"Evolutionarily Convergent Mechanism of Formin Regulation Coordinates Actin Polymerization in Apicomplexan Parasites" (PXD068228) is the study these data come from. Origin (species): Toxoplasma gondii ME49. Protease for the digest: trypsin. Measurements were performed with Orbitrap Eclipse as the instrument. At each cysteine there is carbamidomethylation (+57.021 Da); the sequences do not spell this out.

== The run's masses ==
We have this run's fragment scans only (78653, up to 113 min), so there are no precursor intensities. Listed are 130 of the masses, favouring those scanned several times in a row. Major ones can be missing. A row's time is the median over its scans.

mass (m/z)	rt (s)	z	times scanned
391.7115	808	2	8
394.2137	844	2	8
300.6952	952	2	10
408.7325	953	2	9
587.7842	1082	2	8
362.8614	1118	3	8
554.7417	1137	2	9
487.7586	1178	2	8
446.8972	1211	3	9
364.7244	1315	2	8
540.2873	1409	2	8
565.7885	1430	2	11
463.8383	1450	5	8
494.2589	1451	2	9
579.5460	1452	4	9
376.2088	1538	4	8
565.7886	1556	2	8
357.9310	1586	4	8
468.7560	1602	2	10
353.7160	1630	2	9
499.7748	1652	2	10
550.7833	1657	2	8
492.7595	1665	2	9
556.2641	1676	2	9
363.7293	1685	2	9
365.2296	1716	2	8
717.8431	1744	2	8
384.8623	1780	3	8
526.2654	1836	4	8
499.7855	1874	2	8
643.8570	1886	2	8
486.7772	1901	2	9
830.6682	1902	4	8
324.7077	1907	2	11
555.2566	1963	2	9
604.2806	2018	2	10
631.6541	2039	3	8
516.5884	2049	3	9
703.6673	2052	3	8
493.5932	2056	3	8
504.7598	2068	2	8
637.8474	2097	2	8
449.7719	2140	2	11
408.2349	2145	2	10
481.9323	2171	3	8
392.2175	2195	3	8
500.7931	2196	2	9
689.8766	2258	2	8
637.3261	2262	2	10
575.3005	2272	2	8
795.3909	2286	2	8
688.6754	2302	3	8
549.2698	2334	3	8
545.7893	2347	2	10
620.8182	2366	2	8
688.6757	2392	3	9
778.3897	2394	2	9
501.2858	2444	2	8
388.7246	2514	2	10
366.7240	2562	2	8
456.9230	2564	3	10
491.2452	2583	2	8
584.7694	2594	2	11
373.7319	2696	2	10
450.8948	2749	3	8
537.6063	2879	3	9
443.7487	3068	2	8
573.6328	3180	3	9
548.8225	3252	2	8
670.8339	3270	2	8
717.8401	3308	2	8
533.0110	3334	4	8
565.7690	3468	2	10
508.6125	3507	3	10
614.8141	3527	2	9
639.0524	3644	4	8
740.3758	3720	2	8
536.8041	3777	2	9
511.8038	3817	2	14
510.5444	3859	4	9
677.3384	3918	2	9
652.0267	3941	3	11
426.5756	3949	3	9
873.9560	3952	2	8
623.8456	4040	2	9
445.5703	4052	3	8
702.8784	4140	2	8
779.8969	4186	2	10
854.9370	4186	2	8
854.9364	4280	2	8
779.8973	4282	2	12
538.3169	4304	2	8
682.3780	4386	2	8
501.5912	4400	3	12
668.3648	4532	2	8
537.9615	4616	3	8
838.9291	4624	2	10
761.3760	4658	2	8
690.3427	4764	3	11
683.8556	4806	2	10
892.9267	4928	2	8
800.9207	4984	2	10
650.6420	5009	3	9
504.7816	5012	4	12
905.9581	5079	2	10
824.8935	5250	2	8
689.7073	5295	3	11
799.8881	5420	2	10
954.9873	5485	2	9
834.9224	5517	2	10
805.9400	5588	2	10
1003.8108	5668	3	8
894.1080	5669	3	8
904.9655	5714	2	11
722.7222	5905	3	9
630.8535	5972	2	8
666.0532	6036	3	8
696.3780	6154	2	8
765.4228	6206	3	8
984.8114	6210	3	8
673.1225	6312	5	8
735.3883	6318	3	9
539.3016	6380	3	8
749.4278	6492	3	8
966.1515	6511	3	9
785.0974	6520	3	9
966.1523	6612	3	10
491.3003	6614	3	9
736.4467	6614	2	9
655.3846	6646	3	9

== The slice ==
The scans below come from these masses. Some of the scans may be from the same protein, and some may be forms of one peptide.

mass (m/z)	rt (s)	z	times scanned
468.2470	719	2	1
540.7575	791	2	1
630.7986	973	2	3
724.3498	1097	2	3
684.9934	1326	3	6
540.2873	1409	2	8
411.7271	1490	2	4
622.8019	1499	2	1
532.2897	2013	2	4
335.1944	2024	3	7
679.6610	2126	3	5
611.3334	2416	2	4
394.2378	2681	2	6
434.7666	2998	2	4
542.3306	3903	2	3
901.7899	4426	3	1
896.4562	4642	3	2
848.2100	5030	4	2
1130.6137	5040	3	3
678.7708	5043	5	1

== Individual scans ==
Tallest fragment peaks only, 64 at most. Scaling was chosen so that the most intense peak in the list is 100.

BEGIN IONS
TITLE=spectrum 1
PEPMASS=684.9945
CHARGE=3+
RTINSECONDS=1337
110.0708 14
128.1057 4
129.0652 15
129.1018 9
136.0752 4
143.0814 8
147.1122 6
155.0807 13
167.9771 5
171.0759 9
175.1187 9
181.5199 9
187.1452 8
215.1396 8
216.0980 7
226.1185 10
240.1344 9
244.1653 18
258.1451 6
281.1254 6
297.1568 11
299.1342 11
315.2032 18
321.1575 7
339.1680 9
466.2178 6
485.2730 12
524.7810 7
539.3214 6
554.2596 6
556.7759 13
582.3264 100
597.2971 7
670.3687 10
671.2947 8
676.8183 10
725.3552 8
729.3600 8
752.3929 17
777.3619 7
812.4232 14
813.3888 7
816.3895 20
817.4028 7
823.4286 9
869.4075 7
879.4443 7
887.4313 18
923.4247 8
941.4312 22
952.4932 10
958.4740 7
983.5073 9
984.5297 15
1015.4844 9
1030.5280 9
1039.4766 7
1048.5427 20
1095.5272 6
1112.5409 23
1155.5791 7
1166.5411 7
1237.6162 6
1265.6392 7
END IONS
Possible identities:
1. GASTASLHSEPGAASM[Oxidation]PGPSPK | confident, 99%
From: Inhibitor of STAT1-dependent transcription TgIST (TGRH88_087790, A0A7J6KA90)
Identified fragments: 147.1122 y1+; 244.1653 y2+; 485.2730 y5+; 582.3264 y6+; 729.3600 y7+; 816.3895 y8+; 887.4313 y9+; 958.4740 y10+; 1015.4844 y11+; 1112.5409 y12+; 556.7759 y12++; 129.0652 b2+; 216.0980 b3+; 725.3552 b8+; 941.4312 b10+; 1095.5272 b12+; 1166.5411 b13+; 129.1018 y1-H2O+; 752.3929 y8-CH4SO+; 823.4286 y9-CH4SO+; 869.4075 y9-H2O+; 1048.5427 y12-CH4SO+; 299.1342 b4-H2O+; 923.4247 b10-H2O+; 143.0814 int. AA; 155.0807 int. PG; 226.1185 int. PGA; 297.1568 int. PGAA; 339.1680 int. PGPS; 110.0708 H immonium

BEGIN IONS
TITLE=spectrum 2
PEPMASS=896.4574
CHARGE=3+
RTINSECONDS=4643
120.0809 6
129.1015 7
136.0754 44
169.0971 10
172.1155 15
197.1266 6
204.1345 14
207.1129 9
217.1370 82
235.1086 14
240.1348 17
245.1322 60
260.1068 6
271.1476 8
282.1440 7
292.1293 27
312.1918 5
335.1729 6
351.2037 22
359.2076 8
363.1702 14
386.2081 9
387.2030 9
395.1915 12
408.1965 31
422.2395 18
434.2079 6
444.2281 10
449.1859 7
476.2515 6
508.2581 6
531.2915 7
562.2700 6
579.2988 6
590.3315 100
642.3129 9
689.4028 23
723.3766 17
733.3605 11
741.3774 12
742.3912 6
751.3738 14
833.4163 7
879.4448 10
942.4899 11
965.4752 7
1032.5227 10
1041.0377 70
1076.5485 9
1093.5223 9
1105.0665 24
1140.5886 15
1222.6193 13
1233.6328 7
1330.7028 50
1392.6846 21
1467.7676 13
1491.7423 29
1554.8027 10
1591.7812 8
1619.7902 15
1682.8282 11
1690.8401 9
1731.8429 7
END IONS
Possible identities:
1. MLYAGAPTTVQSHPGSASLEVPAAFGK | confident, 99%
From: Inhibitor of STAT1-dependent transcription TgIST (TGRH88_087790, A0A7J6KA90)
Identified fragments: 204.1345 y2+; 351.2037 y3+; 422.2395 y4+; 590.3315 y6+; 689.4028 y7+; 1330.7028 y14+; 1467.7676 y15+; 1554.8027 y16+; 1041.0377 y21++; 1076.5485 y22++; 1105.0665 y23++; 1140.5886 y24++; 245.1322 b2+; 408.1965 b3+; 129.1015 y1-H2O+; 476.2515 y5-NH3+; 833.4163 y17-NH3++; 1032.5227 y21-NH3++; 217.1370 a2+; 169.0971 int. AP; 207.1129 int. YA-CO; 235.1086 int. YA; 240.1348 int. PAA; 292.1293 int. YAG; 387.2030 int. PAAF; 444.2281 int. PAAFG; 120.0809 F immonium; 136.0754 Y immonium

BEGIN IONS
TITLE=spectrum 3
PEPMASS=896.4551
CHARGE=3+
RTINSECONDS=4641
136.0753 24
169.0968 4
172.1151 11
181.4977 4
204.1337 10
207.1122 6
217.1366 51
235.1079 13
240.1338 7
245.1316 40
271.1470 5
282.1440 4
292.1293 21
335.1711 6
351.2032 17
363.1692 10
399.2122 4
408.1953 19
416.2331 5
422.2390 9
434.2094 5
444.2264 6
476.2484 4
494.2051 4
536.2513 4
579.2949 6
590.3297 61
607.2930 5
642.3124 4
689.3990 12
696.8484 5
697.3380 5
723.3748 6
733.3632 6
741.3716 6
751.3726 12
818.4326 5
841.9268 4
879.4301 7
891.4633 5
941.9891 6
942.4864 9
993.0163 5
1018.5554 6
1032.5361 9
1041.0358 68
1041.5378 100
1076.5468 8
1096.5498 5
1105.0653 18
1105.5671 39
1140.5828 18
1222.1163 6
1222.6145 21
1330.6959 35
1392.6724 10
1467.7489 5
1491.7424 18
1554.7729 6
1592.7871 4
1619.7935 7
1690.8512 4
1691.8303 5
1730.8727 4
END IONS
Same precursor as scan 2 and at about the same time. Shared peaks include scan 2's y7+, y14+, y15+, y16+, y21++, y22++, y23++ and y24++.
Possible identities:
1. MLYAGAPTTVQSHPGSASLEVPAAFGK | confident, 99%
From: Inhibitor of STAT1-dependent transcription TgIST (TGRH88_087790, A0A7J6KA90)
Identified fragments: 204.1337 y2+; 351.2032 y3+; 422.2390 y4+; 590.3297 y6+; 689.3990 y7+; 818.4326 y8+; 1018.5554 y10+; 1330.6959 y14+; 1467.7489 y15+; 1554.7729 y16+; 841.9268 y17++; 891.4633 y18++; 941.9891 y19++; 1041.0358 y21++; 1076.5468 y22++; 1105.0653 y23++; 1140.5828 y24++; 1222.1163 y25++; 245.1316 b2+; 408.1953 b3+; 536.2513 b5+; 607.2930 b6+; 476.2484 y5-NH3+; 1096.5498 y23-NH3++; 217.1366 a2+; 579.2949 a6+; 169.0968 int. AP; 207.1122 int. YA-CO; 235.1079 int. YA; 240.1338 int. PAA; 292.1293 int. YAG; 444.2264 int. PAAFG; 136.0753 Y immonium; 942.4864 y19++ 13C; 1041.5378 y21++ 13C; 1105.5671 y23++ 13C

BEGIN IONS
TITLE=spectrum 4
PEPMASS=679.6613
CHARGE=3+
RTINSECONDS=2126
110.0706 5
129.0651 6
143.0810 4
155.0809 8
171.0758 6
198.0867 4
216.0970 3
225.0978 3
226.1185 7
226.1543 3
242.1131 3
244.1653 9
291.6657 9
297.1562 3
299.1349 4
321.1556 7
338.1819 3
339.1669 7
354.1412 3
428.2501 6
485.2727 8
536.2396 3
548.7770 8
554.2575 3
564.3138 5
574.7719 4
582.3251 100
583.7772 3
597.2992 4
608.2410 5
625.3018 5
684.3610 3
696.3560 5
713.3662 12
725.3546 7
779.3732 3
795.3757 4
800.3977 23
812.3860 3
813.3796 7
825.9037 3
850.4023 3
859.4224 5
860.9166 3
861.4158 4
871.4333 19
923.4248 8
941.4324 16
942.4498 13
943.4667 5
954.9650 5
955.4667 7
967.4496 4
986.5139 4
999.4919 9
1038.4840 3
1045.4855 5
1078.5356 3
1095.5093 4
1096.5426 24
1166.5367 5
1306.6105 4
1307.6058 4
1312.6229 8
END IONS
Relative to scan 1, this peptide measures about 16.00 Da lighter. The peaks in common include scan 1's b3+, b8+, b10+, b12+, b13+, y2+, y5+ and y6+. Moved by the same mass: that scan's y7+ to 713.3662, y8+ to 800.3977, y9+ to 871.4333, y11+ to 999.4919, y12+ to 1096.5426.
Possible identities:
1. GASTASLHSEPGAASMPGPSPK | confident, 99%
From: Inhibitor of STAT1-dependent transcription TgIST (TGRH88_087790, A0A7J6KA90)
Identified fragments: 244.1653 y2+; 428.2501 y4+; 485.2727 y5+; 582.3251 y6+; 291.6657 y6++; 713.3662 y7+; 800.3977 y8+; 871.4333 y9+; 999.4919 y11+; 1096.5426 y12+; 548.7770 y12++; 1312.6229 y14+; 860.9166 y18++; 954.9650 y20++; 129.0651 b2+; 216.0970 b3+; 725.3546 b8+; 812.3860 b9+; 941.4324 b10+; 1038.4840 b11+; 1095.5093 b12+; 1166.5367 b13+; 583.7772 b13++; 226.1543 y2-H2O+; 564.3138 y6-H2O+; 1078.5356 y12-H2O+; 198.0867 b3-H2O+; 299.1349 b4-H2O+; 923.4248 b10-H2O+; 574.7719 b13-H2O++; 1306.6105 b15-H2O+; 143.0810 int. AA; 155.0809 int. PG; 225.0978 int. HS; 226.1185 int. PGA; 242.1131 int. GPS; 297.1562 int. PGAA; 338.1819 int. SLH; 339.1669 int. PGPS; 354.1412 int. HSE; 110.0706 H immonium; 861.4158 y18++ 13C; 955.4667 y20++ 13C; 1307.6058 b15-H2O+ 13C

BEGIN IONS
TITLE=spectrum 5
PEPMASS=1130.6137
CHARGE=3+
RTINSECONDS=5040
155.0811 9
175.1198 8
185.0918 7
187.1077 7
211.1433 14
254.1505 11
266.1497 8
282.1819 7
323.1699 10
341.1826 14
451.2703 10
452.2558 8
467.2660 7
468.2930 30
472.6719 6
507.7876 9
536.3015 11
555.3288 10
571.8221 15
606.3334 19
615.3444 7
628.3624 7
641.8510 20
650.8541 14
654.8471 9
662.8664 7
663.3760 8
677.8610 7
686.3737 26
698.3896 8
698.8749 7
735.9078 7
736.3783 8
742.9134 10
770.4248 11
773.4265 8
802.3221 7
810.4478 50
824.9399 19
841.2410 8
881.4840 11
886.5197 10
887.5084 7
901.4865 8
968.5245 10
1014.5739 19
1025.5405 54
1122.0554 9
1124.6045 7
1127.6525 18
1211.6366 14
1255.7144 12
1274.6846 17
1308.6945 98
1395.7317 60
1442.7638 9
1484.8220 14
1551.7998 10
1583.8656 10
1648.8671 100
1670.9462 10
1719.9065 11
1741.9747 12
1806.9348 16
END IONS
Possible identities:
1. LPPASVIAHQLGASAAVSAPGVSPSVGSAPSASPPVR | confident, 99%
From: Inhibitor of STAT1-dependent transcription TgIST (TGRH88_087790, A0A7J6KA90)
Identified fragments: 175.1198 y1+; 468.2930 y4+; 555.3288 y5+; 810.4478 y8+; 881.4840 y9+; 968.5245 y10+; 1025.5405 y11+; 1124.6045 y12+; 1211.6366 y13+; 606.3334 y13++; 1308.6945 y14+; 654.8471 y14++; 1395.7317 y15+; 1551.7998 y17+; 1648.8671 y18+; 824.9399 y18++; 1719.9065 y19+; 1806.9348 y20+; 211.1433 b2+; 886.5197 b9+; 1014.5739 b10+; 507.7876 b10++; 1127.6525 b11+; 1255.7144 b13+; 628.3624 b13++; 1484.8220 b16+; 742.9134 b16++; 1583.8656 b17+; 1670.9462 b18+; 1741.9747 b19+; 451.2703 y4-NH3+; 662.8664 b14-H2O++; 663.3760 b14-NH3++; 698.3896 b15-H2O++; 698.8749 b15-NH3++; 155.0811 int. PG; 185.0918 int. SP; 187.1077 int. SV; 254.1505 int. PGV; 266.1497 int. PPA; 341.1826 int. PGVS

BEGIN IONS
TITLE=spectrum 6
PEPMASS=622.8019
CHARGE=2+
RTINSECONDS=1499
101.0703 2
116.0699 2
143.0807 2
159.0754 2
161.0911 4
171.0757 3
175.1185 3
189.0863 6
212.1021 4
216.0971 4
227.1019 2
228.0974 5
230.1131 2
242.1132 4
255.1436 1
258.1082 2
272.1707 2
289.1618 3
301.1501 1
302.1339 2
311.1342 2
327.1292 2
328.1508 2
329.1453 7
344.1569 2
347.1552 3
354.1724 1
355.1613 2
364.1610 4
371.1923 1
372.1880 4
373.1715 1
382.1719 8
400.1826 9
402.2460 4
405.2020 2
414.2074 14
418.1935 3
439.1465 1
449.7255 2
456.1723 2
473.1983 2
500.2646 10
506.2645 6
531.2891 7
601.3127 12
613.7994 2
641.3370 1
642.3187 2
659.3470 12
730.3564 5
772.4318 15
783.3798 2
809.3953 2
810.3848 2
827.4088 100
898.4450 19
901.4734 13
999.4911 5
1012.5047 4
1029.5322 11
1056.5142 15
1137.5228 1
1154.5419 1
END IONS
Possible identities:
1. STGTAPETPMPR | confident, 99%
From: Inhibitor of STAT1-dependent transcription TgIST (TGRH88_087790, A0A7J6KA90)
Identified fragments: 175.1185 y1+; 272.1707 y2+; 500.2646 y4+; 601.3127 y5+; 730.3564 y6+; 827.4088 y7+; 414.2074 y7++; 898.4450 y8+; 449.7255 y8++; 999.4911 y9+; 1056.5142 y10+; 189.0863 b2+; 347.1552 b4+; 418.1935 b5+; 255.1436 y2-NH3+; 809.3953 y7-H2O+; 810.3848 y7-NH3+; 405.2020 y7-H2O++; 171.0757 b2-H2O+; 228.0974 b3-H2O+; 329.1453 b4-H2O+; 400.1826 b5-H2O+; 161.0911 a2+; 613.7994 parent-H2O++; 159.0754 int. TG; 212.1021 int. GTA-H2O; 227.1019 int. PE; 230.1131 int. GTA; 328.1508 int. PET
Looks chimeric with: GASEQLQQDIR, 2+, precursor 622.82. Ions: 216.0971 b3+; 473.1983 b5+; 531.2891 y4+; 659.3470 y5+; 772.4318 y6+; 1029.5322 y8+

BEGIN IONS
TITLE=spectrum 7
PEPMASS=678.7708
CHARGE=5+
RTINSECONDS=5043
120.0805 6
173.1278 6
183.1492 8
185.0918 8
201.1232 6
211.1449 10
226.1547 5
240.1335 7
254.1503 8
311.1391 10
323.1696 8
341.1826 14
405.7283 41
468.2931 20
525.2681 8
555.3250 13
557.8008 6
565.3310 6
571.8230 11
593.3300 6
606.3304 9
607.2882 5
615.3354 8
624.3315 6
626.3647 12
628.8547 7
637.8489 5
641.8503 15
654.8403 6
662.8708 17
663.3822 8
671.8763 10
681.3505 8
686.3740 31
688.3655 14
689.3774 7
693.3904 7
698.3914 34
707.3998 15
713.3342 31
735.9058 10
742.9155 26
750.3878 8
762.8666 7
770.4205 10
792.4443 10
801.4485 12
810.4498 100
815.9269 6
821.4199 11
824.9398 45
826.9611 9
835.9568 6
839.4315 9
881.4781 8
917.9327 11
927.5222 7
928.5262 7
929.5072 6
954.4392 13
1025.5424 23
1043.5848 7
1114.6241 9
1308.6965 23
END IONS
The same neutral mass as scan 5, at another charge and at about the same time. The peaks in common include scan 5's y5+, y8+, y9+, y11+, y13++, y14+, y14++ and y18++.
Possible identities:
1. LPPASVIAHQLGASAAVSAPGVSPSVGSAPSASPPVR | fairly confident, 90%
From: Inhibitor of STAT1-dependent transcription TgIST (TGRH88_087790, A0A7J6KA90)
Identified fragments: 468.2931 y4+; 555.3250 y5+; 626.3647 y6+; 810.4498 y8+; 405.7283 y8++; 881.4781 y9+; 1025.5424 y11+; 606.3304 y13++; 1308.6965 y14+; 654.8403 y14++; 824.9398 y18++; 211.1449 b2+; 565.3310 b6+; 671.8763 b14++; 707.3998 b15++; 742.9155 b16++; 792.4443 b17++; 835.9568 b18++; 815.9269 y18-H2O++; 662.8708 b14-H2O++; 698.3914 b15-H2O++; 826.9611 b18-H2O++; 183.1492 a2+; 185.0918 int. SP; 254.1503 int. PGV; 341.1826 int. PGVS; 525.2681 int. PGVSPS

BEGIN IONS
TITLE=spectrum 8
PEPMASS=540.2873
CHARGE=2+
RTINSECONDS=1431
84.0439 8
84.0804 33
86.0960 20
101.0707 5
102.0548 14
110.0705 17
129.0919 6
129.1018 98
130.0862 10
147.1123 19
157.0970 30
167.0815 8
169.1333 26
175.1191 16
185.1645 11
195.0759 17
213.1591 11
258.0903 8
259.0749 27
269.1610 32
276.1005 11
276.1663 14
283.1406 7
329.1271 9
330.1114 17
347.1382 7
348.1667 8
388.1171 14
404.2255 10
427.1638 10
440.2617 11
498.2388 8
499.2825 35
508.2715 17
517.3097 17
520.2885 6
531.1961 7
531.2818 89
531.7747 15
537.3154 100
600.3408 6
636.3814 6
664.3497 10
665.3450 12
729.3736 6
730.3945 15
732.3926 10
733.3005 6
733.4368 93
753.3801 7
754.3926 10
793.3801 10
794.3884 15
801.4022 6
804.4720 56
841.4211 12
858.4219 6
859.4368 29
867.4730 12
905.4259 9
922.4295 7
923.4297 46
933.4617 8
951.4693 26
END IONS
Possible identities:
1. QM[Oxidation]APVPPAPR | confident, 99%
From: Inhibitor of STAT1-dependent transcription TgIST (TGRH88_087790, A0A7J6KA90)
Identified fragments: 175.1191 y1+; 440.2617 y4+; 537.3154 y5+; 269.1610 y5++; 636.3814 y6+; 733.4368 y7+; 804.4720 y8+; 276.1005 b2+; 347.1382 b3+; 520.2885 y5-NH3+; 258.0903 b2-H2O+; 259.0749 b2-NH3+; 283.1406 b3-CH4SO+; 329.1271 b3-H2O+; 330.1114 b3-NH3+; 427.1638 b4-NH3+; 101.0707 a1+; 531.2818 parent-H2O++; 531.7747 parent-NH3++; 84.0439 Q-NH3 immonium
Looks chimeric with: GVEEM[Oxidation]LQTR, 2+, precursor 539.76. Ions: 157.0970 b2+; 276.1663 y2+; 404.2255 y3+; 517.3097 y4+; 664.3497 y5+; 922.4295 y7+

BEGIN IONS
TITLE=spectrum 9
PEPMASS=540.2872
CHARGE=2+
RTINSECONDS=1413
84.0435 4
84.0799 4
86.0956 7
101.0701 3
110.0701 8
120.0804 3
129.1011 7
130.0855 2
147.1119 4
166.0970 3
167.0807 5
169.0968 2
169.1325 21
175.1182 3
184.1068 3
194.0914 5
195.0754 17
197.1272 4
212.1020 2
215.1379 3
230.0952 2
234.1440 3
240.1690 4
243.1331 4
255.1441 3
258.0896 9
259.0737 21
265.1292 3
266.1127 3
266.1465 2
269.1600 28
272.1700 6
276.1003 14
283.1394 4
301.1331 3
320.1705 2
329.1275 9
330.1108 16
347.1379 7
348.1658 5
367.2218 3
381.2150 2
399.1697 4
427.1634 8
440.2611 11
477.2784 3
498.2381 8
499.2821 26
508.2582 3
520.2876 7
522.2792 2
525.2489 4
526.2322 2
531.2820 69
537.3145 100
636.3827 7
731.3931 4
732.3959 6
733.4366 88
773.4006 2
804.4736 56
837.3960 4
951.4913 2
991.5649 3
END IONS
The same precursor as scan 8 and at about the same time. Shared peaks include that scan's b3+, y1+, y4+, y5+, y5++, y6+, y7+ and y8+.
Possible identities:
1. QM[Oxidation]APVPPAPR | confident, 99%
From: Inhibitor of STAT1-dependent transcription TgIST (TGRH88_087790, A0A7J6KA90)
Identified fragments: 175.1182 y1+; 272.1700 y2+; 440.2611 y4+; 537.3145 y5+; 269.1600 y5++; 636.3827 y6+; 733.4366 y7+; 367.2218 y7++; 804.4736 y8+; 276.1003 b2+; 347.1379 b3+; 255.1441 y2-NH3+; 520.2876 y5-NH3+; 212.1020 b2-CH4SO+; 258.0896 b2-H2O+; 259.0737 b2-NH3+; 283.1394 b3-CH4SO+; 329.1275 b3-H2O+; 330.1108 b3-NH3+; 427.1634 b4-NH3+; 525.2489 b5-H2O+; 526.2322 b5-NH3+; 101.0701 a1+; 531.2820 parent-H2O++; 169.0968 int. AP; 169.1325 int. PV-CO; 197.1272 int. PV; 84.0435 Q-NH3 immonium

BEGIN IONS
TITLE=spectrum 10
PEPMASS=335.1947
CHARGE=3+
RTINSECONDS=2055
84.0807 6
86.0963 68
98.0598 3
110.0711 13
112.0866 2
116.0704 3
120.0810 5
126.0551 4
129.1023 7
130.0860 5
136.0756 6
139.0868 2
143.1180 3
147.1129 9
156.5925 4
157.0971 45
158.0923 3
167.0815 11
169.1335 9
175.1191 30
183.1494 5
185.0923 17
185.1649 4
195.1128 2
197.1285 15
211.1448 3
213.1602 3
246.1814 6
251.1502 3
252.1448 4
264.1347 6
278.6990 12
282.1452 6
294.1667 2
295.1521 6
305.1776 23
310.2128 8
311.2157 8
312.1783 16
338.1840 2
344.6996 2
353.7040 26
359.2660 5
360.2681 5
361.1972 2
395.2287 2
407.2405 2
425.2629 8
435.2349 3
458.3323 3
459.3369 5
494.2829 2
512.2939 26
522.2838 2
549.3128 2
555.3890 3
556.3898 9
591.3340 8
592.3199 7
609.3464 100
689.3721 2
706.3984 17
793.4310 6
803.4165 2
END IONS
Possible identities:
1. LPSPPSLHR | confident, 99%
From: Inhibitor of STAT1-dependent transcription TgIST (TGRH88_087790, A0A7J6KA90)
Identified fragments: 175.1191 y1+; 312.1783 y2+; 156.5925 y2++; 425.2629 y3+; 512.2939 y4+; 609.3464 y5+; 305.1776 y5++; 706.3984 y6+; 353.7040 y6++; 793.4310 y7+; 211.1448 b2+; 395.2287 b4+; 158.0923 y1-NH3+; 294.1667 y2-H2O+; 295.1521 y2-NH3+; 494.2829 y4-H2O+; 591.3340 y5-H2O+; 592.3199 y5-NH3+; 689.3721 y6-NH3+; 344.6996 y6-H2O++; 183.1494 a2+; 157.0971 int. PS-CO; 167.0815 int. PS-H2O; 185.0923 int. PS; 195.1128 int. PP; 251.1502 int. LH; 264.1347 int. PSP-H2O; 282.1452 int. PSP; 338.1840 int. SLH; 435.2349 int. PSLH; 86.0963 L/I immonium; 110.0711 H immonium; 112.0866 R-NH3 immonium

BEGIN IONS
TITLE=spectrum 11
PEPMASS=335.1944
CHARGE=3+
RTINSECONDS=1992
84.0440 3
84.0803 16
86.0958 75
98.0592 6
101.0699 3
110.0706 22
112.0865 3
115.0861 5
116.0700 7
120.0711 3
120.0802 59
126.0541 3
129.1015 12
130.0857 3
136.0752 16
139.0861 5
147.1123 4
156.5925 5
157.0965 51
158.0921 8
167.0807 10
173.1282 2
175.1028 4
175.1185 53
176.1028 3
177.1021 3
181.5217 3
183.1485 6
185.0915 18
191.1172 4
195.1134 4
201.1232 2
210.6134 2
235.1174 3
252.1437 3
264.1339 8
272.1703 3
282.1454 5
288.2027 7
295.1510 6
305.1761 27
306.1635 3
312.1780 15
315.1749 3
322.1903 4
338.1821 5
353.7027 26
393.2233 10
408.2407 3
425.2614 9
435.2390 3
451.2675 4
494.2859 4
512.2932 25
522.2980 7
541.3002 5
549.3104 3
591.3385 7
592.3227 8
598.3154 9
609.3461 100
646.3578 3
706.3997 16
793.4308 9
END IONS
The same precursor as scan 10. Shared peaks include that scan's y2++, y3+, y4+, y5+, y5++, y6+, y6++ and y7+.
Possible identities:
1. LPSPPSLHR | confident, 99%
From: Inhibitor of STAT1-dependent transcription TgIST (TGRH88_087790, A0A7J6KA90)
Identified fragments: 175.1185 y1+; 312.1780 y2+; 156.5925 y2++; 425.2614 y3+; 512.2932 y4+; 609.3461 y5+; 305.1761 y5++; 706.3997 y6+; 353.7027 y6++; 793.4308 y7+; 158.0921 y1-NH3+; 295.1510 y2-NH3+; 494.2859 y4-H2O+; 591.3385 y5-H2O+; 592.3227 y5-NH3+; 183.1485 a2+; 157.0965 int. PS-CO; 167.0807 int. PS-H2O; 173.1282 int. SL-CO; 185.0915 int. PS; 195.1134 int. PP; 201.1232 int. SL; 264.1339 int. PSP-H2O; 282.1454 int. PSP; 338.1821 int. SLH; 86.0958 L/I immonium; 110.0706 H immonium; 112.0865 R-NH3 immonium

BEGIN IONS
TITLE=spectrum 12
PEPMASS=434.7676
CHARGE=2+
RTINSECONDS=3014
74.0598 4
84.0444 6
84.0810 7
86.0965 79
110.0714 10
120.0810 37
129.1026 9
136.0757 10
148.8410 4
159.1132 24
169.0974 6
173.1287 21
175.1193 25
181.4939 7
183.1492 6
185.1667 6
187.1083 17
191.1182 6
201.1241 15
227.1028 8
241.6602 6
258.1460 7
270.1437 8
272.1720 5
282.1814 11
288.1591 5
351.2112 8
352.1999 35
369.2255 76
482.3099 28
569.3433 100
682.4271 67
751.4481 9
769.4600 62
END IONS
Possible identities:
1. VSLSLPPR | confident, 99%
From: Inhibitor of STAT1-dependent transcription TgIST (TGRH88_087790, A0A7J6KA90)
Identified fragments: 175.1193 y1+; 272.1720 y2+; 369.2255 y3+; 482.3099 y4+; 241.6602 y4++; 569.3433 y5+; 682.4271 y6+; 769.4600 y7+; 187.1083 b2+; 352.1999 y3-NH3+; 751.4481 y7-H2O+; 169.0974 b2-H2O+; 282.1814 b3-H2O+; 159.1132 a2+; 173.1287 int. SL-CO; 201.1241 int. SL; 86.0965 L/I immonium

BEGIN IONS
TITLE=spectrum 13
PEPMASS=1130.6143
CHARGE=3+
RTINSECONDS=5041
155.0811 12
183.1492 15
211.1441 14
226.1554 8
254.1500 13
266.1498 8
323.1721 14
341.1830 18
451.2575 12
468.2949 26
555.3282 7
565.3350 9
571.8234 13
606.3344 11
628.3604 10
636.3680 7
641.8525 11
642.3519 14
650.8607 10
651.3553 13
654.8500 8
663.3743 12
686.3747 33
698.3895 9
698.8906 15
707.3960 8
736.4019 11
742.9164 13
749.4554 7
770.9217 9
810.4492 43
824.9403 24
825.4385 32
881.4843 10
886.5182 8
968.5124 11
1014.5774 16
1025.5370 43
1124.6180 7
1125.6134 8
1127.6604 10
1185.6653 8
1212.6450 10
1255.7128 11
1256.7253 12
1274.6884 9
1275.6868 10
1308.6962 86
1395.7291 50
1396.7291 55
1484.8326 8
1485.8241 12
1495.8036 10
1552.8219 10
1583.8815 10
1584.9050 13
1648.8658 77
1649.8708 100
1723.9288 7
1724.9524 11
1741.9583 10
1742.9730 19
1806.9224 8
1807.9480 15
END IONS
Same precursor as scan 5 and at about the same time. Recurring here: that scan's y12+, y13++, y14+, y14++, y15+, y18+, y18++ and y20+.
Possible identities:
1. LPPASVIAHQLGASAAVSAPGVSPSVGSAPSASPPVR | confident, 98%
From: Inhibitor of STAT1-dependent transcription TgIST (TGRH88_087790, A0A7J6KA90)
Identified fragments: 468.2949 y4+; 555.3282 y5+; 810.4492 y8+; 881.4843 y9+; 968.5124 y10+; 1025.5370 y11+; 1124.6180 y12+; 606.3344 y13++; 1308.6962 y14+; 654.8500 y14++; 1395.7291 y15+; 1648.8658 y18+; 824.9403 y18++; 1806.9224 y20+; 211.1441 b2+; 565.3350 b6+; 749.4554 b8+; 886.5182 b9+; 1014.5774 b10+; 1127.6604 b11+; 1255.7128 b13+; 628.3604 b13++; 707.3960 b15++; 1484.8326 b16+; 742.9164 b16++; 1583.8815 b17+; 1741.9583 b19+; 663.3743 b14-NH3++; 698.3895 b15-H2O++; 698.8906 b15-NH3++; 1723.9288 b19-H2O+; 1724.9524 b19-NH3+; 183.1492 a2+; 155.0811 int. PG; 254.1500 int. PGV; 266.1498 int. PPA; 341.1830 int. PGVS; 825.4385 y18++ 13C; 1125.6134 y12+ 13C; 1256.7253 b13+ 13C; 1396.7291 y15+ 13C; 1485.8241 b16+ 13C; 1649.8708 y18+ 13C; 1742.9730 b19+ 13C

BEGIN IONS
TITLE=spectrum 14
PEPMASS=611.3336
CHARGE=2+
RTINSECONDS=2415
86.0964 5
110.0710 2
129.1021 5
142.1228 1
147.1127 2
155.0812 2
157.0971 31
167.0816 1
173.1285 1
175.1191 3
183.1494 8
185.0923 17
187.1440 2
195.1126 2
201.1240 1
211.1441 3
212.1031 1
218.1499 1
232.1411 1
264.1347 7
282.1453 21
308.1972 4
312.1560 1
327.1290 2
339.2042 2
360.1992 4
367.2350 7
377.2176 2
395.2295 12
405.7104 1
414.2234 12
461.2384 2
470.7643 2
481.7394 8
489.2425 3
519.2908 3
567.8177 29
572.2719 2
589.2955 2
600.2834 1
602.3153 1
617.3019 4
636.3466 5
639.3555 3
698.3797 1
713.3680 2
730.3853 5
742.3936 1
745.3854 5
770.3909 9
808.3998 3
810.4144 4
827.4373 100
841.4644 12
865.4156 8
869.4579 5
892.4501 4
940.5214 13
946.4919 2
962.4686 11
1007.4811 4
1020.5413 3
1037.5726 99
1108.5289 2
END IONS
Possible identities:
1. SPPLPLQEQGR | confident, 99%
From: Inhibitor of STAT1-dependent transcription TgIST (TGRH88_087790, A0A7J6KA90)
Identified fragments: 175.1191 y1+; 232.1411 y2+; 360.1992 y3+; 489.2425 y4+; 617.3019 y5+; 730.3853 y6+; 827.4373 y7+; 414.2234 y7++; 940.5214 y8+; 470.7643 y8++; 1037.5726 y9+; 519.2908 y9++; 567.8177 y10++; 185.0923 b2+; 282.1453 b3+; 395.2295 b4+; 810.4144 y7-NH3+; 405.7104 y7-NH3++; 1020.5413 y9-NH3+; 167.0816 b2-H2O+; 264.1347 b3-H2O+; 377.2176 b4-H2O+; 157.0971 a2+; 367.2350 a4+; 183.1494 int. PL-CO; 195.1126 int. PP; 211.1441 int. PL; 308.1972 int. PPL; 339.2042 int. PLQ; 86.0964 L/I immonium

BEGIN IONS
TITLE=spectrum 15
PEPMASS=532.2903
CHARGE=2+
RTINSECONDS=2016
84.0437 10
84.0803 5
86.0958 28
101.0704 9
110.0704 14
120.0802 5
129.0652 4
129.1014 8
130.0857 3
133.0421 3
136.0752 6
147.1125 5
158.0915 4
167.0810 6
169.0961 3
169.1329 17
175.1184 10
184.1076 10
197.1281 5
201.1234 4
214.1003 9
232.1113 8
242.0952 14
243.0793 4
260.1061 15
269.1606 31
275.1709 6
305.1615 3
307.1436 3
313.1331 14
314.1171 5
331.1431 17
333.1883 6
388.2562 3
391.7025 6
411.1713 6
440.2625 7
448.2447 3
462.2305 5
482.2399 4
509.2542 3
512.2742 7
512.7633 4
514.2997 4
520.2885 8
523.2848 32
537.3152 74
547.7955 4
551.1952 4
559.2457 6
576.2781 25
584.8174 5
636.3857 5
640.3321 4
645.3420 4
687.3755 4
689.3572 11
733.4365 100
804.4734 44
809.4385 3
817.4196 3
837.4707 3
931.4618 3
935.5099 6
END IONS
Relative to scan 9, the neutral mass is about 15.99 Da lighter. Shared peaks include scan 9's y1+, y4+, y5+, y5++, y6+, y7+ and y8+. Shifted by that mass: that scan's b2+ to 260.1061, b3+ to 331.1431.
Possible identities:
1. QMAPVPPAPR | confident, 99%
From: Inhibitor of STAT1-dependent transcription TgIST (TGRH88_087790, A0A7J6KA90)
Identified fragments: 175.1184 y1+; 440.2625 y4+; 537.3152 y5+; 269.1606 y5++; 636.3857 y6+; 733.4365 y7+; 804.4734 y8+; 935.5099 y9+; 260.1061 b2+; 331.1431 b3+; 158.0915 y1-NH3+; 520.2885 y5-NH3+; 242.0952 b2-H2O+; 243.0793 b2-NH3+; 313.1331 b3-H2O+; 314.1171 b3-NH3+; 411.1713 b4-NH3+; 509.2542 b5-H2O+; 101.0704 a1+; 232.1113 a2+; 523.2848 parent-H2O++; 169.0961 int. AP; 169.1329 int. PV-CO; 197.1281 int. PV; 84.0437 Q-NH3 immonium
Looks chimeric with: AAM[Oxidation]CTLNQLNEGTR, 3+, precursor 532.25. Ions: 333.1883 y3+; 462.2305 y4+; 551.1952 b5+; 576.2781 y5+; 689.3572 y6+; 817.4196 y7+; 931.4618 y8+

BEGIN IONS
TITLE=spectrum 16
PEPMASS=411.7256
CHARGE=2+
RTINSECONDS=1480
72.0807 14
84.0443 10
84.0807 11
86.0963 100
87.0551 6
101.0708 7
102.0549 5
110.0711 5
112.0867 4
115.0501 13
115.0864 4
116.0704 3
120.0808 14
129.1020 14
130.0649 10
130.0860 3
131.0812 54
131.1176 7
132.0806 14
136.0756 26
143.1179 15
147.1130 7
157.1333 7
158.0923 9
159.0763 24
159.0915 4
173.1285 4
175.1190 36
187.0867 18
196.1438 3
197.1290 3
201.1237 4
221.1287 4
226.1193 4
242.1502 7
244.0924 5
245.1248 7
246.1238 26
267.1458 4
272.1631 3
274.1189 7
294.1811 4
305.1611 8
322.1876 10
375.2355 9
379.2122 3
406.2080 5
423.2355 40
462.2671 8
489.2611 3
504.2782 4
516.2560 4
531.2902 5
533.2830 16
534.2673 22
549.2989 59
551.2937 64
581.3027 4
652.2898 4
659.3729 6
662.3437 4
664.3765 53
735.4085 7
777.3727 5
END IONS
Possible identities:
1. SALQTFR | confident, 99%
From: Inhibitor of STAT1-dependent transcription TgIST (TGRH88_087790, A0A7J6KA90)
Identified fragments: 175.1190 y1+; 322.1876 y2+; 423.2355 y3+; 551.2937 y4+; 664.3765 y5+; 735.4085 y6+; 159.0763 b2+; 272.1631 b3+; 158.0923 y1-NH3+; 305.1611 y2-NH3+; 406.2080 y3-NH3+; 533.2830 y4-H2O+; 534.2673 y4-NH3+; 267.1458 y4-H2O++; 131.0812 a2+; 242.1502 int. LQ; 84.0443 Q-NH3 immonium; 86.0963 L/I immonium; 101.0708 Q immonium; 112.0867 R-NH3 immonium; 120.0808 F immonium

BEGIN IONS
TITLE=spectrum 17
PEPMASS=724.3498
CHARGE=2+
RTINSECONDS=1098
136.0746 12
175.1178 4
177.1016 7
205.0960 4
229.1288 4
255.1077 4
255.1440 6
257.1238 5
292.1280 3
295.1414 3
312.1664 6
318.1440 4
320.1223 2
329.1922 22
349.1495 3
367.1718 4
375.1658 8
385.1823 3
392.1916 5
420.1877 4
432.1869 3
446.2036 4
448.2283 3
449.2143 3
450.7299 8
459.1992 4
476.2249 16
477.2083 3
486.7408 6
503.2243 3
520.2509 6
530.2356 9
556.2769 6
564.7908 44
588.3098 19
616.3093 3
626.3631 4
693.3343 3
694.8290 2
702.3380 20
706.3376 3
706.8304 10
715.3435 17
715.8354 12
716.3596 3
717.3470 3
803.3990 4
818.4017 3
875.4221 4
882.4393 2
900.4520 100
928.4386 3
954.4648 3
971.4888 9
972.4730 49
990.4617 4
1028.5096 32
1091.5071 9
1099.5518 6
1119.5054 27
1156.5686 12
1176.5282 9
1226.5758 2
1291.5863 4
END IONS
Possible identities:
1. GFDRPGTTGTEGPR | confident, 99%
From: Inhibitor of STAT1-dependent transcription TgIST (TGRH88_087790, A0A7J6KA90)
Identified fragments: 175.1178 y1+; 329.1922 y3+; 616.3093 y6+; 717.3470 y7+; 818.4017 y8+; 875.4221 y9+; 972.4730 y10+; 486.7408 y10++; 564.7908 y11++; 205.0960 b2+; 320.1223 b3+; 476.2249 b4+; 990.4617 b10+; 1119.5054 b11+; 1176.5282 b12+; 255.1440 y2-NH3+; 312.1664 y3-NH3+; 954.4648 y10-H2O+; 556.2769 y11-NH3++; 1226.5758 y12-NH3+; 459.1992 b4-NH3+; 177.1016 a2+; 292.1280 a3+; 448.2283 a4+; 1091.5071 a11+; 715.3435 parent-H2O++; 715.8354 parent-NH3++
Looks chimeric with: GAYGAGAPSQPAGTSR, 2+, precursor 724.35. Ions: 349.1495 b4+; 420.1877 b5+; 477.2083 b6+; 588.3098 y6+; 803.3990 y8+; 900.4520 y9+; 971.4888 y10+; 1028.5096 y11+; 1099.5518 y12+; 1156.5686 y13+

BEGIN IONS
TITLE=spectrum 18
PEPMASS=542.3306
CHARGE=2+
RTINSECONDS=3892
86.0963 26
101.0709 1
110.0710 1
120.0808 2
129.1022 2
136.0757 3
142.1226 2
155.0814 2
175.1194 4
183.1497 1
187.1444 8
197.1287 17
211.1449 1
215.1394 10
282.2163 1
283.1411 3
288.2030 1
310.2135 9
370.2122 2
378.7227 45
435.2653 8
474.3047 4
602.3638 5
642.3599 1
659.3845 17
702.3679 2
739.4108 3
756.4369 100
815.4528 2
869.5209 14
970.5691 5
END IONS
Possible identities:
1. LTLPGQSVLR | confident, 99%
From: Inhibitor of STAT1-dependent transcription TgIST (TGRH88_087790, A0A7J6KA90)
Identified fragments: 175.1194 y1+; 288.2030 y2+; 474.3047 y4+; 602.3638 y5+; 659.3845 y6+; 756.4369 y7+; 378.7227 y7++; 869.5209 y8+; 435.2653 y8++; 970.5691 y9+; 215.1394 b2+; 642.3599 y6-NH3+; 739.4108 y7-NH3+; 370.2122 y7-NH3++; 197.1287 b2-H2O+; 310.2135 b3-H2O+; 187.1444 a2+; 155.0814 int. PG; 183.1497 int. LP-CO; 211.1449 int. LP; 283.1411 int. PGQ; 86.0963 L/I immonium; 101.0709 Q immonium

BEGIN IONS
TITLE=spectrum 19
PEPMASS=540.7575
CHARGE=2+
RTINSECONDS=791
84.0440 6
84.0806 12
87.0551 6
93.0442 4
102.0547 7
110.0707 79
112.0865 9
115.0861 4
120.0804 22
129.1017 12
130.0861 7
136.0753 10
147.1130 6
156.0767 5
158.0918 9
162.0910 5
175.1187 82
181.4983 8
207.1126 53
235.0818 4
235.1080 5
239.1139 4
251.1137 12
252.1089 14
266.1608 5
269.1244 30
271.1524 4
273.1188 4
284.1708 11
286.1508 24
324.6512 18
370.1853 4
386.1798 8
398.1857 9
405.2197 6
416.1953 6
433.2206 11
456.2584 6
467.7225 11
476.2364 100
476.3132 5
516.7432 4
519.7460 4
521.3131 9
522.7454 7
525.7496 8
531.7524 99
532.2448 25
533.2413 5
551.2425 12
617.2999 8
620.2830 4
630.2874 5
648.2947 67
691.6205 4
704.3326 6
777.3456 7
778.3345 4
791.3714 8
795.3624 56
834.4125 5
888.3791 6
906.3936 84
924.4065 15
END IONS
Possible identities:
1. ERFPSSSDR | confident, 99%
From: Inhibitor of STAT1-dependent transcription TgIST (TGRH88_087790, A0A7J6KA90)
Identified fragments: 175.1187 y1+; 551.2425 y5+; 648.2947 y6+; 324.6512 y6++; 795.3624 y7+; 398.1857 y7++; 476.2364 y8++; 286.1508 b2+; 433.2206 b3+; 617.2999 b5+; 704.3326 b6+; 791.3714 b7+; 906.3936 b8+; 158.0918 y1-NH3+; 273.1188 y2-NH3+; 630.2874 y6-H2O+; 777.3456 y7-H2O+; 778.3345 y7-NH3+; 467.7225 y8-NH3++; 269.1244 b2-NH3+; 416.1953 b3-NH3+; 888.3791 b8-H2O+; 102.0547 a1+; 531.7524 parent-H2O++; 532.2448 parent-NH3++; 84.0440 E-H2O immonium; 112.0865 R-NH3 immonium; 120.0804 F immonium

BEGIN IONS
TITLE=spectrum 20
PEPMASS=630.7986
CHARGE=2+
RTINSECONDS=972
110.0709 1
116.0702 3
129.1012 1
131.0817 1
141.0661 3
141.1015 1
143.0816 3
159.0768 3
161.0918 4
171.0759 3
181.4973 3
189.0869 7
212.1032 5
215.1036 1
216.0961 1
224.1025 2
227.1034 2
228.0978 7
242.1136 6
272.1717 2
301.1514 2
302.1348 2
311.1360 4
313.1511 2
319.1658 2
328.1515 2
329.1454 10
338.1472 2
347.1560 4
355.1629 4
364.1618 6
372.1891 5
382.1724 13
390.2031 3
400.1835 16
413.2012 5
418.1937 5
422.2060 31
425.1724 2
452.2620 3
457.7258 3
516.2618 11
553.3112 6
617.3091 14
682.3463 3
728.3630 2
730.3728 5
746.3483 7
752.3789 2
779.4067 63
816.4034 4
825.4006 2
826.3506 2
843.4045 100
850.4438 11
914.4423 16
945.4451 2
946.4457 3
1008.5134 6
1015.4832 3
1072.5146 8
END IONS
Relative to scan 6, the neutral mass is about 15.99 Da heavier. Recurring here: scan 6's b2+, b4+, b5+ and y2+. Shifted by that mass, divided by the ion's charge: scan 6's y4+ to 516.2618, y5+ to 617.3091, y6+ to 746.3483, y7+ to 843.4045, y7++ to 422.2060.
Possible identities:
1. STGTAPETPM[Oxidation]PR | confident, 99%
From: Inhibitor of STAT1-dependent transcription TgIST (TGRH88_087790, A0A7J6KA90)
Identified fragments: 272.1717 y2+; 516.2618 y4+; 617.3091 y5+; 746.3483 y6+; 843.4045 y7+; 422.2060 y7++; 914.4423 y8+; 457.7258 y8++; 1015.4832 y9+; 1072.5146 y10+; 189.0869 b2+; 347.1560 b4+; 418.1937 b5+; 452.2620 y4-CH4SO+; 553.3112 y5-CH4SO+; 779.4067 y7-CH4SO+; 825.4006 y7-H2O+; 413.2012 y7-H2O++; 850.4438 y8-CH4SO+; 1008.5134 y10-CH4SO+; 171.0759 b2-H2O+; 228.0978 b3-H2O+; 329.1454 b4-H2O+; 400.1835 b5-H2O+; 161.0918 a2+; 131.0817 int. TG-CO; 141.0661 int. TG-H2O; 159.0768 int. TG; 227.1034 int. PE; 328.1515 int. PET

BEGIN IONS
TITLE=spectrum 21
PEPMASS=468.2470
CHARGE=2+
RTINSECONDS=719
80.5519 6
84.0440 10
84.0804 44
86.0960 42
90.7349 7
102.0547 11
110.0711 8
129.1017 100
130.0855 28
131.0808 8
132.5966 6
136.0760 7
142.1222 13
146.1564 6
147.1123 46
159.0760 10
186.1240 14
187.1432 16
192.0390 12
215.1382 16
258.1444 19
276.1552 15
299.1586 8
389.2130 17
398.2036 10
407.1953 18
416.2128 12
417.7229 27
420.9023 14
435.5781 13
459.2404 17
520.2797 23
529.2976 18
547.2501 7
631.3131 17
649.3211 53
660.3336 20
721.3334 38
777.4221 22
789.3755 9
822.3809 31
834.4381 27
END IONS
Possible identities:
1. TGKEIMEK | confident, 99%
From: Inhibitor of STAT1-dependent transcription TgIST (TGRH88_087790, A0A7J6KA90)
Identified fragments: 147.1123 y1+; 276.1552 y2+; 407.1953 y3+; 520.2797 y4+; 649.3211 y5+; 777.4221 y6+; 389.2130 y6++; 834.4381 y7+; 417.7229 y7++; 159.0760 b2+; 416.2128 b4+; 529.2976 b5+; 660.3336 b6+; 789.3755 b7+; 129.1017 y1-H2O+; 130.0855 y1-NH3+; 258.1444 y2-H2O+; 631.3131 y5-H2O+; 398.2036 b4-H2O+; 131.0808 a2+; 459.2404 parent-H2O++; 186.1240 int. GK; 84.0440 E-H2O immonium; 84.0804 K-NH3 immonium; 86.0960 L/I immonium; 102.0547 E immonium

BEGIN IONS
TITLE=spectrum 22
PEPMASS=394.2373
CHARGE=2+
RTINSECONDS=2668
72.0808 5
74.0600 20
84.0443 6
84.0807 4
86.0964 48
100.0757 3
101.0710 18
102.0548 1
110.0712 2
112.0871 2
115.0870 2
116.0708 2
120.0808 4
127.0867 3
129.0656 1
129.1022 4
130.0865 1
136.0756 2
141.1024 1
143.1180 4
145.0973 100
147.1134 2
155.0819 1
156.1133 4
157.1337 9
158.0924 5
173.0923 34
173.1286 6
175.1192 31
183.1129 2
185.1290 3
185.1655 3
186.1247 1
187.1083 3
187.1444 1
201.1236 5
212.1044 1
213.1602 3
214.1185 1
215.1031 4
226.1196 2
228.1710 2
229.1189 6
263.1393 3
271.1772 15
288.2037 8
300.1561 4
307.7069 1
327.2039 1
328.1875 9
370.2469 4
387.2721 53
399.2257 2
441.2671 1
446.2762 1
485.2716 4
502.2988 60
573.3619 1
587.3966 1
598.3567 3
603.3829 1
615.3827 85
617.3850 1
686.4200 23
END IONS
Possible identities:
1. TALDVLR | confident, 99%
From: Inhibitor of STAT1-dependent transcription TgIST (TGRH88_087790, A0A7J6KA90)
Identified fragments: 175.1192 y1+; 288.2037 y2+; 387.2721 y3+; 502.2988 y4+; 615.3827 y5+; 686.4200 y6+; 173.0923 b2+; 158.0924 y1-NH3+; 271.1772 y2-NH3+; 370.2469 y3-NH3+; 485.2716 y4-NH3+; 598.3567 y5-NH3+; 155.0819 b2-H2O+; 74.0600 a1+; 145.0973 a2+; 157.1337 int. AL-CO; 185.1290 int. AL; 185.1655 int. VL-CO; 187.1083 int. DV-CO; 201.1236 int. LD-CO; 213.1602 int. VL; 215.1031 int. DV; 229.1189 int. LD; 300.1561 int. ALD; 328.1875 int. LDV; 399.2257 int. ALDV; 72.0808 V immonium; 86.0964 L/I immonium; 112.0871 R-NH3 immonium

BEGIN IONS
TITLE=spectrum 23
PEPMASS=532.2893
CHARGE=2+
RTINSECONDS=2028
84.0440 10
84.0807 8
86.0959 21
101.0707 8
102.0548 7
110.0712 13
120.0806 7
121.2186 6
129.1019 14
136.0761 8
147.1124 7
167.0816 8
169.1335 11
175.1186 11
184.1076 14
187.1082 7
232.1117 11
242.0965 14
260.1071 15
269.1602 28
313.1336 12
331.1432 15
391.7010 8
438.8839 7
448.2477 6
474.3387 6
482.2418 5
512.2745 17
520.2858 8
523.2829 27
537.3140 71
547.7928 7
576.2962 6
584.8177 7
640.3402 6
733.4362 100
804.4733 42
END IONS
Same precursor as scan 15 and at about the same time. The peaks in common include scan 15's b2+, b3+, y1+, y5+, y5++, y7+ and y8+.
Possible identities:
1. QMAPVPPAPR | fairly confident, 90%
From: Inhibitor of STAT1-dependent transcription TgIST (TGRH88_087790, A0A7J6KA90)
Identified fragments: 175.1186 y1+; 537.3140 y5+; 269.1602 y5++; 733.4362 y7+; 804.4733 y8+; 260.1071 b2+; 331.1432 b3+; 520.2858 y5-NH3+; 242.0965 b2-H2O+; 313.1336 b3-H2O+; 101.0707 a1+; 232.1117 a2+; 523.2829 parent-H2O++; 84.0440 Q-NH3 immonium

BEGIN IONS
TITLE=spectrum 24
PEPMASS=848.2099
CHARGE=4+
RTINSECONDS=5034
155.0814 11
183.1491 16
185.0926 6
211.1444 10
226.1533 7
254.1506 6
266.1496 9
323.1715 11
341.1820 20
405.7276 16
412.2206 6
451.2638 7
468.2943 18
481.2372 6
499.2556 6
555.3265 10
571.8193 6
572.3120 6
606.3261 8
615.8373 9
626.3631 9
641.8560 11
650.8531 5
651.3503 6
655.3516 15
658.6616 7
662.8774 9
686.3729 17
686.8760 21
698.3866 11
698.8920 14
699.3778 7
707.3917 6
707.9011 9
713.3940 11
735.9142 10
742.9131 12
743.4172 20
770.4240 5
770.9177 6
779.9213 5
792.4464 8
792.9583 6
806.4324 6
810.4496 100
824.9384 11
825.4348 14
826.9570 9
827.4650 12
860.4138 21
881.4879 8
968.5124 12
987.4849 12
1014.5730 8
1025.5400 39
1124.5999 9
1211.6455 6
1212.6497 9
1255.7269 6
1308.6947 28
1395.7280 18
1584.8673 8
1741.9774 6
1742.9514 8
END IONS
The same neutral mass as scan 7, in a different charge state and at about the same time. Recurring here: scan 7's y6+, y8+, y8++, y9+, y11+, y13++, y14+ and y18++.
Possible identities:
1. LPPASVIAHQLGASAAVSAPGVSPSVGSAPSASPPVR | confident, 99%
From: Inhibitor of STAT1-dependent transcription TgIST (TGRH88_087790, A0A7J6KA90)
Identified fragments: 468.2943 y4+; 555.3265 y5+; 626.3631 y6+; 713.3940 y7+; 810.4496 y8+; 405.7276 y8++; 881.4879 y9+; 968.5124 y10+; 1025.5400 y11+; 1124.5999 y12+; 1211.6455 y13+; 606.3261 y13++; 1308.6947 y14+; 1395.7280 y15+; 824.9384 y18++; 211.1444 b2+; 1014.5730 b10+; 1255.7269 b13+; 707.3917 b15++; 742.9131 b16++; 792.4464 b17++; 1741.9774 b19+; 451.2638 y4-NH3+; 662.8774 b14-H2O++; 698.3866 b15-H2O++; 698.8920 b15-NH3++; 826.9570 b18-H2O++; 827.4650 b18-NH3++; 183.1491 a2+; 155.0814 int. PG; 185.0926 int. SP; 254.1506 int. PGV; 266.1496 int. PPA; 341.1820 int. PGVS; 499.2556 int. PSVGSA; 743.4172 b16++ 13C; 825.4348 y18++ 13C; 1212.6497 y13+ 13C

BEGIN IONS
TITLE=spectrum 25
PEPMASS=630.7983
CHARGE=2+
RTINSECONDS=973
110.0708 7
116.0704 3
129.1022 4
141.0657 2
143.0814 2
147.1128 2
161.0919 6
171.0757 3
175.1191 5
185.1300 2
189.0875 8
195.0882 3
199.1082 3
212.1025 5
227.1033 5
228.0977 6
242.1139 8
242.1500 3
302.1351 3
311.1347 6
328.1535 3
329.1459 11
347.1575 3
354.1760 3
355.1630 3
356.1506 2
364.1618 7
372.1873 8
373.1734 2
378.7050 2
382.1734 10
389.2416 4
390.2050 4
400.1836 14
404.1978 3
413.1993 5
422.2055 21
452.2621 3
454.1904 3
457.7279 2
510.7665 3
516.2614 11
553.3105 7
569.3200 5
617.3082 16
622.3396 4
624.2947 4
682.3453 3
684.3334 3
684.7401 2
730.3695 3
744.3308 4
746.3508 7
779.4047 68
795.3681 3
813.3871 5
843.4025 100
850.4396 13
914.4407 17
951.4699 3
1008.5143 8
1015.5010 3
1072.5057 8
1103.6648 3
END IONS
Same precursor as scan 20 and at about the same time. Recurring here: that scan's y4+, y5+, y6+, y7+, y7++, y8+, y8++ and y10+.
Possible identities:
1. STGTAPETPM[Oxidation]PR | confident, 99%
From: Inhibitor of STAT1-dependent transcription TgIST (TGRH88_087790, A0A7J6KA90)
Identified fragments: 175.1191 y1+; 516.2614 y4+; 617.3082 y5+; 746.3508 y6+; 843.4025 y7+; 422.2055 y7++; 914.4407 y8+; 457.7279 y8++; 1072.5057 y10+; 189.0875 b2+; 347.1575 b4+; 452.2621 y4-CH4SO+; 553.3105 y5-CH4SO+; 779.4047 y7-CH4SO+; 390.2050 y7-CH4SO++; 413.1993 y7-H2O++; 850.4396 y8-CH4SO+; 1008.5143 y10-CH4SO+; 171.0757 b2-H2O+; 228.0977 b3-H2O+; 329.1459 b4-H2O+; 400.1836 b5-H2O+; 161.0919 a2+; 199.1082 int. TP; 227.1033 int. PE; 328.1535 int. PET

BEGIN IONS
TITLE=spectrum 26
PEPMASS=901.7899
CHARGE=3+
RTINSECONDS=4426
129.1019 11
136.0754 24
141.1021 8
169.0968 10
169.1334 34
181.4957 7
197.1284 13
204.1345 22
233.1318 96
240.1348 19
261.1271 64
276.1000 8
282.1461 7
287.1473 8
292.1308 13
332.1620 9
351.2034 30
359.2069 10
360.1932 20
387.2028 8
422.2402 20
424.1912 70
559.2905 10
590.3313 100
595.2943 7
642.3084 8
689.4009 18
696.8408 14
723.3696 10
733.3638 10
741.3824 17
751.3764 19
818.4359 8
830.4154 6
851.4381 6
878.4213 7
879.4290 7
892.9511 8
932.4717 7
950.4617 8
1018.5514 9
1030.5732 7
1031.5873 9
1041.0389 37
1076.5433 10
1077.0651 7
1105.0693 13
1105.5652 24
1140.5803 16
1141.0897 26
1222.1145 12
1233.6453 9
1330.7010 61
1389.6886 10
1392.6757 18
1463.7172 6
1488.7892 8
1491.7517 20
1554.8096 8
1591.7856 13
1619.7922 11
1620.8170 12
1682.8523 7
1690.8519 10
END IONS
Relative to scan 2, this peptide measures about 16.00 Da heavier. Shared peaks include that scan's y3+, y4+, y6+, y7+, y14+, y21++, y23++ and y24++. Shifted by that mass: scan 2's b2+ to 261.1271, b3+ to 424.1912.
Possible identities:
1. M[Oxidation]LYAGAPTTVQSHPGSASLEVPAAFGK | confident, 99%
From: Inhibitor of STAT1-dependent transcription TgIST (TGRH88_087790, A0A7J6KA90)
Identified fragments: 204.1345 y2+; 351.2034 y3+; 422.2402 y4+; 590.3313 y6+; 689.4009 y7+; 818.4359 y8+; 1018.5514 y10+; 1233.6453 y13+; 1330.7010 y14+; 1682.8523 y17+; 1041.0389 y21++; 1105.0693 y23++; 1140.5803 y24++; 1222.1145 y25++; 261.1271 b2+; 424.1912 b3+; 129.1019 y1-H2O+; 197.1284 b2-CH4SO+; 360.1932 b3-CH4SO+; 559.2905 b6-CH4SO+; 233.1318 a2+; 141.1021 int. AP-CO; 169.0968 int. AP; 240.1348 int. PAA; 292.1308 int. YAG; 387.2028 int. PAAF; 136.0754 Y immonium; 1105.5652 y23++ 13C; 1141.0897 y24++ 13C

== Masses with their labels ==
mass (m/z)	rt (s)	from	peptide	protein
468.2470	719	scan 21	TGKEIMEK	Inhibitor of STAT1-dependent transcription TgIST (A0A7J6KA90)
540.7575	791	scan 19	ERFPSSSDR	Inhibitor of STAT1-dependent transcription TgIST (A0A7J6KA90)
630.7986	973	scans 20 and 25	STGTAPETPM[Oxidation]PR	Inhibitor of STAT1-dependent transcription TgIST (A0A7J6KA90)
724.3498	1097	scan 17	GFDRPGTTGTEGPR	Inhibitor of STAT1-dependent transcription TgIST (A0A7J6KA90)
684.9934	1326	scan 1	GASTASLHSEPGAASM[Oxidation]PGPSPK	Inhibitor of STAT1-dependent transcription TgIST (A0A7J6KA90)
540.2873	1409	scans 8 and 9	QM[Oxidation]APVPPAPR	Inhibitor of STAT1-dependent transcription TgIST (A0A7J6KA90)
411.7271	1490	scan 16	SALQTFR	Inhibitor of STAT1-dependent transcription TgIST (A0A7J6KA90)
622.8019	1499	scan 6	STGTAPETPMPR	Inhibitor of STAT1-dependent transcription TgIST (A0A7J6KA90)
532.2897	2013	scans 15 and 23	QMAPVPPAPR	Inhibitor of STAT1-dependent transcription TgIST (A0A7J6KA90)
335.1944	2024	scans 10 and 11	LPSPPSLHR	Inhibitor of STAT1-dependent transcription TgIST (A0A7J6KA90)
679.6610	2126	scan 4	GASTASLHSEPGAASMPGPSPK	Inhibitor of STAT1-dependent transcription TgIST (A0A7J6KA90)
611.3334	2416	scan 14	SPPLPLQEQGR	Inhibitor of STAT1-dependent transcription TgIST (A0A7J6KA90)
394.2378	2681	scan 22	TALDVLR	Inhibitor of STAT1-dependent transcription TgIST (A0A7J6KA90)
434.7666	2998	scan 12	VSLSLPPR	Inhibitor of STAT1-dependent transcription TgIST (A0A7J6KA90)
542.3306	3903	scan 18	LTLPGQSVLR	Inhibitor of STAT1-dependent transcription TgIST (A0A7J6KA90)
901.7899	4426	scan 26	M[Oxidation]LYAGAPTTVQSHPGSASLEVPAAFGK	Inhibitor of STAT1-dependent transcription TgIST (A0A7J6KA90)
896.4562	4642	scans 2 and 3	MLYAGAPTTVQSHPGSASLEVPAAFGK	Inhibitor of STAT1-dependent transcription TgIST (A0A7J6KA90)
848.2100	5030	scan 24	LPPASVIAHQLGASAAVSAPGVSPSVGSAPSASPPVR	Inhibitor of STAT1-dependent transcription TgIST (A0A7J6KA90)
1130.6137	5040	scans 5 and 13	LPPASVIAHQLGASAAVSAPGVSPSVGSAPSASPPVR	Inhibitor of STAT1-dependent transcription TgIST (A0A7J6KA90)
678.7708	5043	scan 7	LPPASVIAHQLGASAAVSAPGVSPSVGSAPSASPPVR	Inhibitor of STAT1-dependent transcription TgIST (A0A7J6KA90)

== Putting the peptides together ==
- Scans 1, 2, 3, 4, 5, 6, 7, 8, 9, 10, 11, 12, 13, 14, 15, 16, 17, 18, 19, 20, 21, 22, 23, 24, 25 and 26: 14 peptides of Inhibitor of STAT1-dependent transcription TgIST (TGRH88_087790, A0A7J6KA90). These scans cover residues 247-257, 319-332, 381-387, 437-444, 485-491, 556-577, 593-601, 624-650, 701-720, 792-811 and 836-881 of its 890 residues.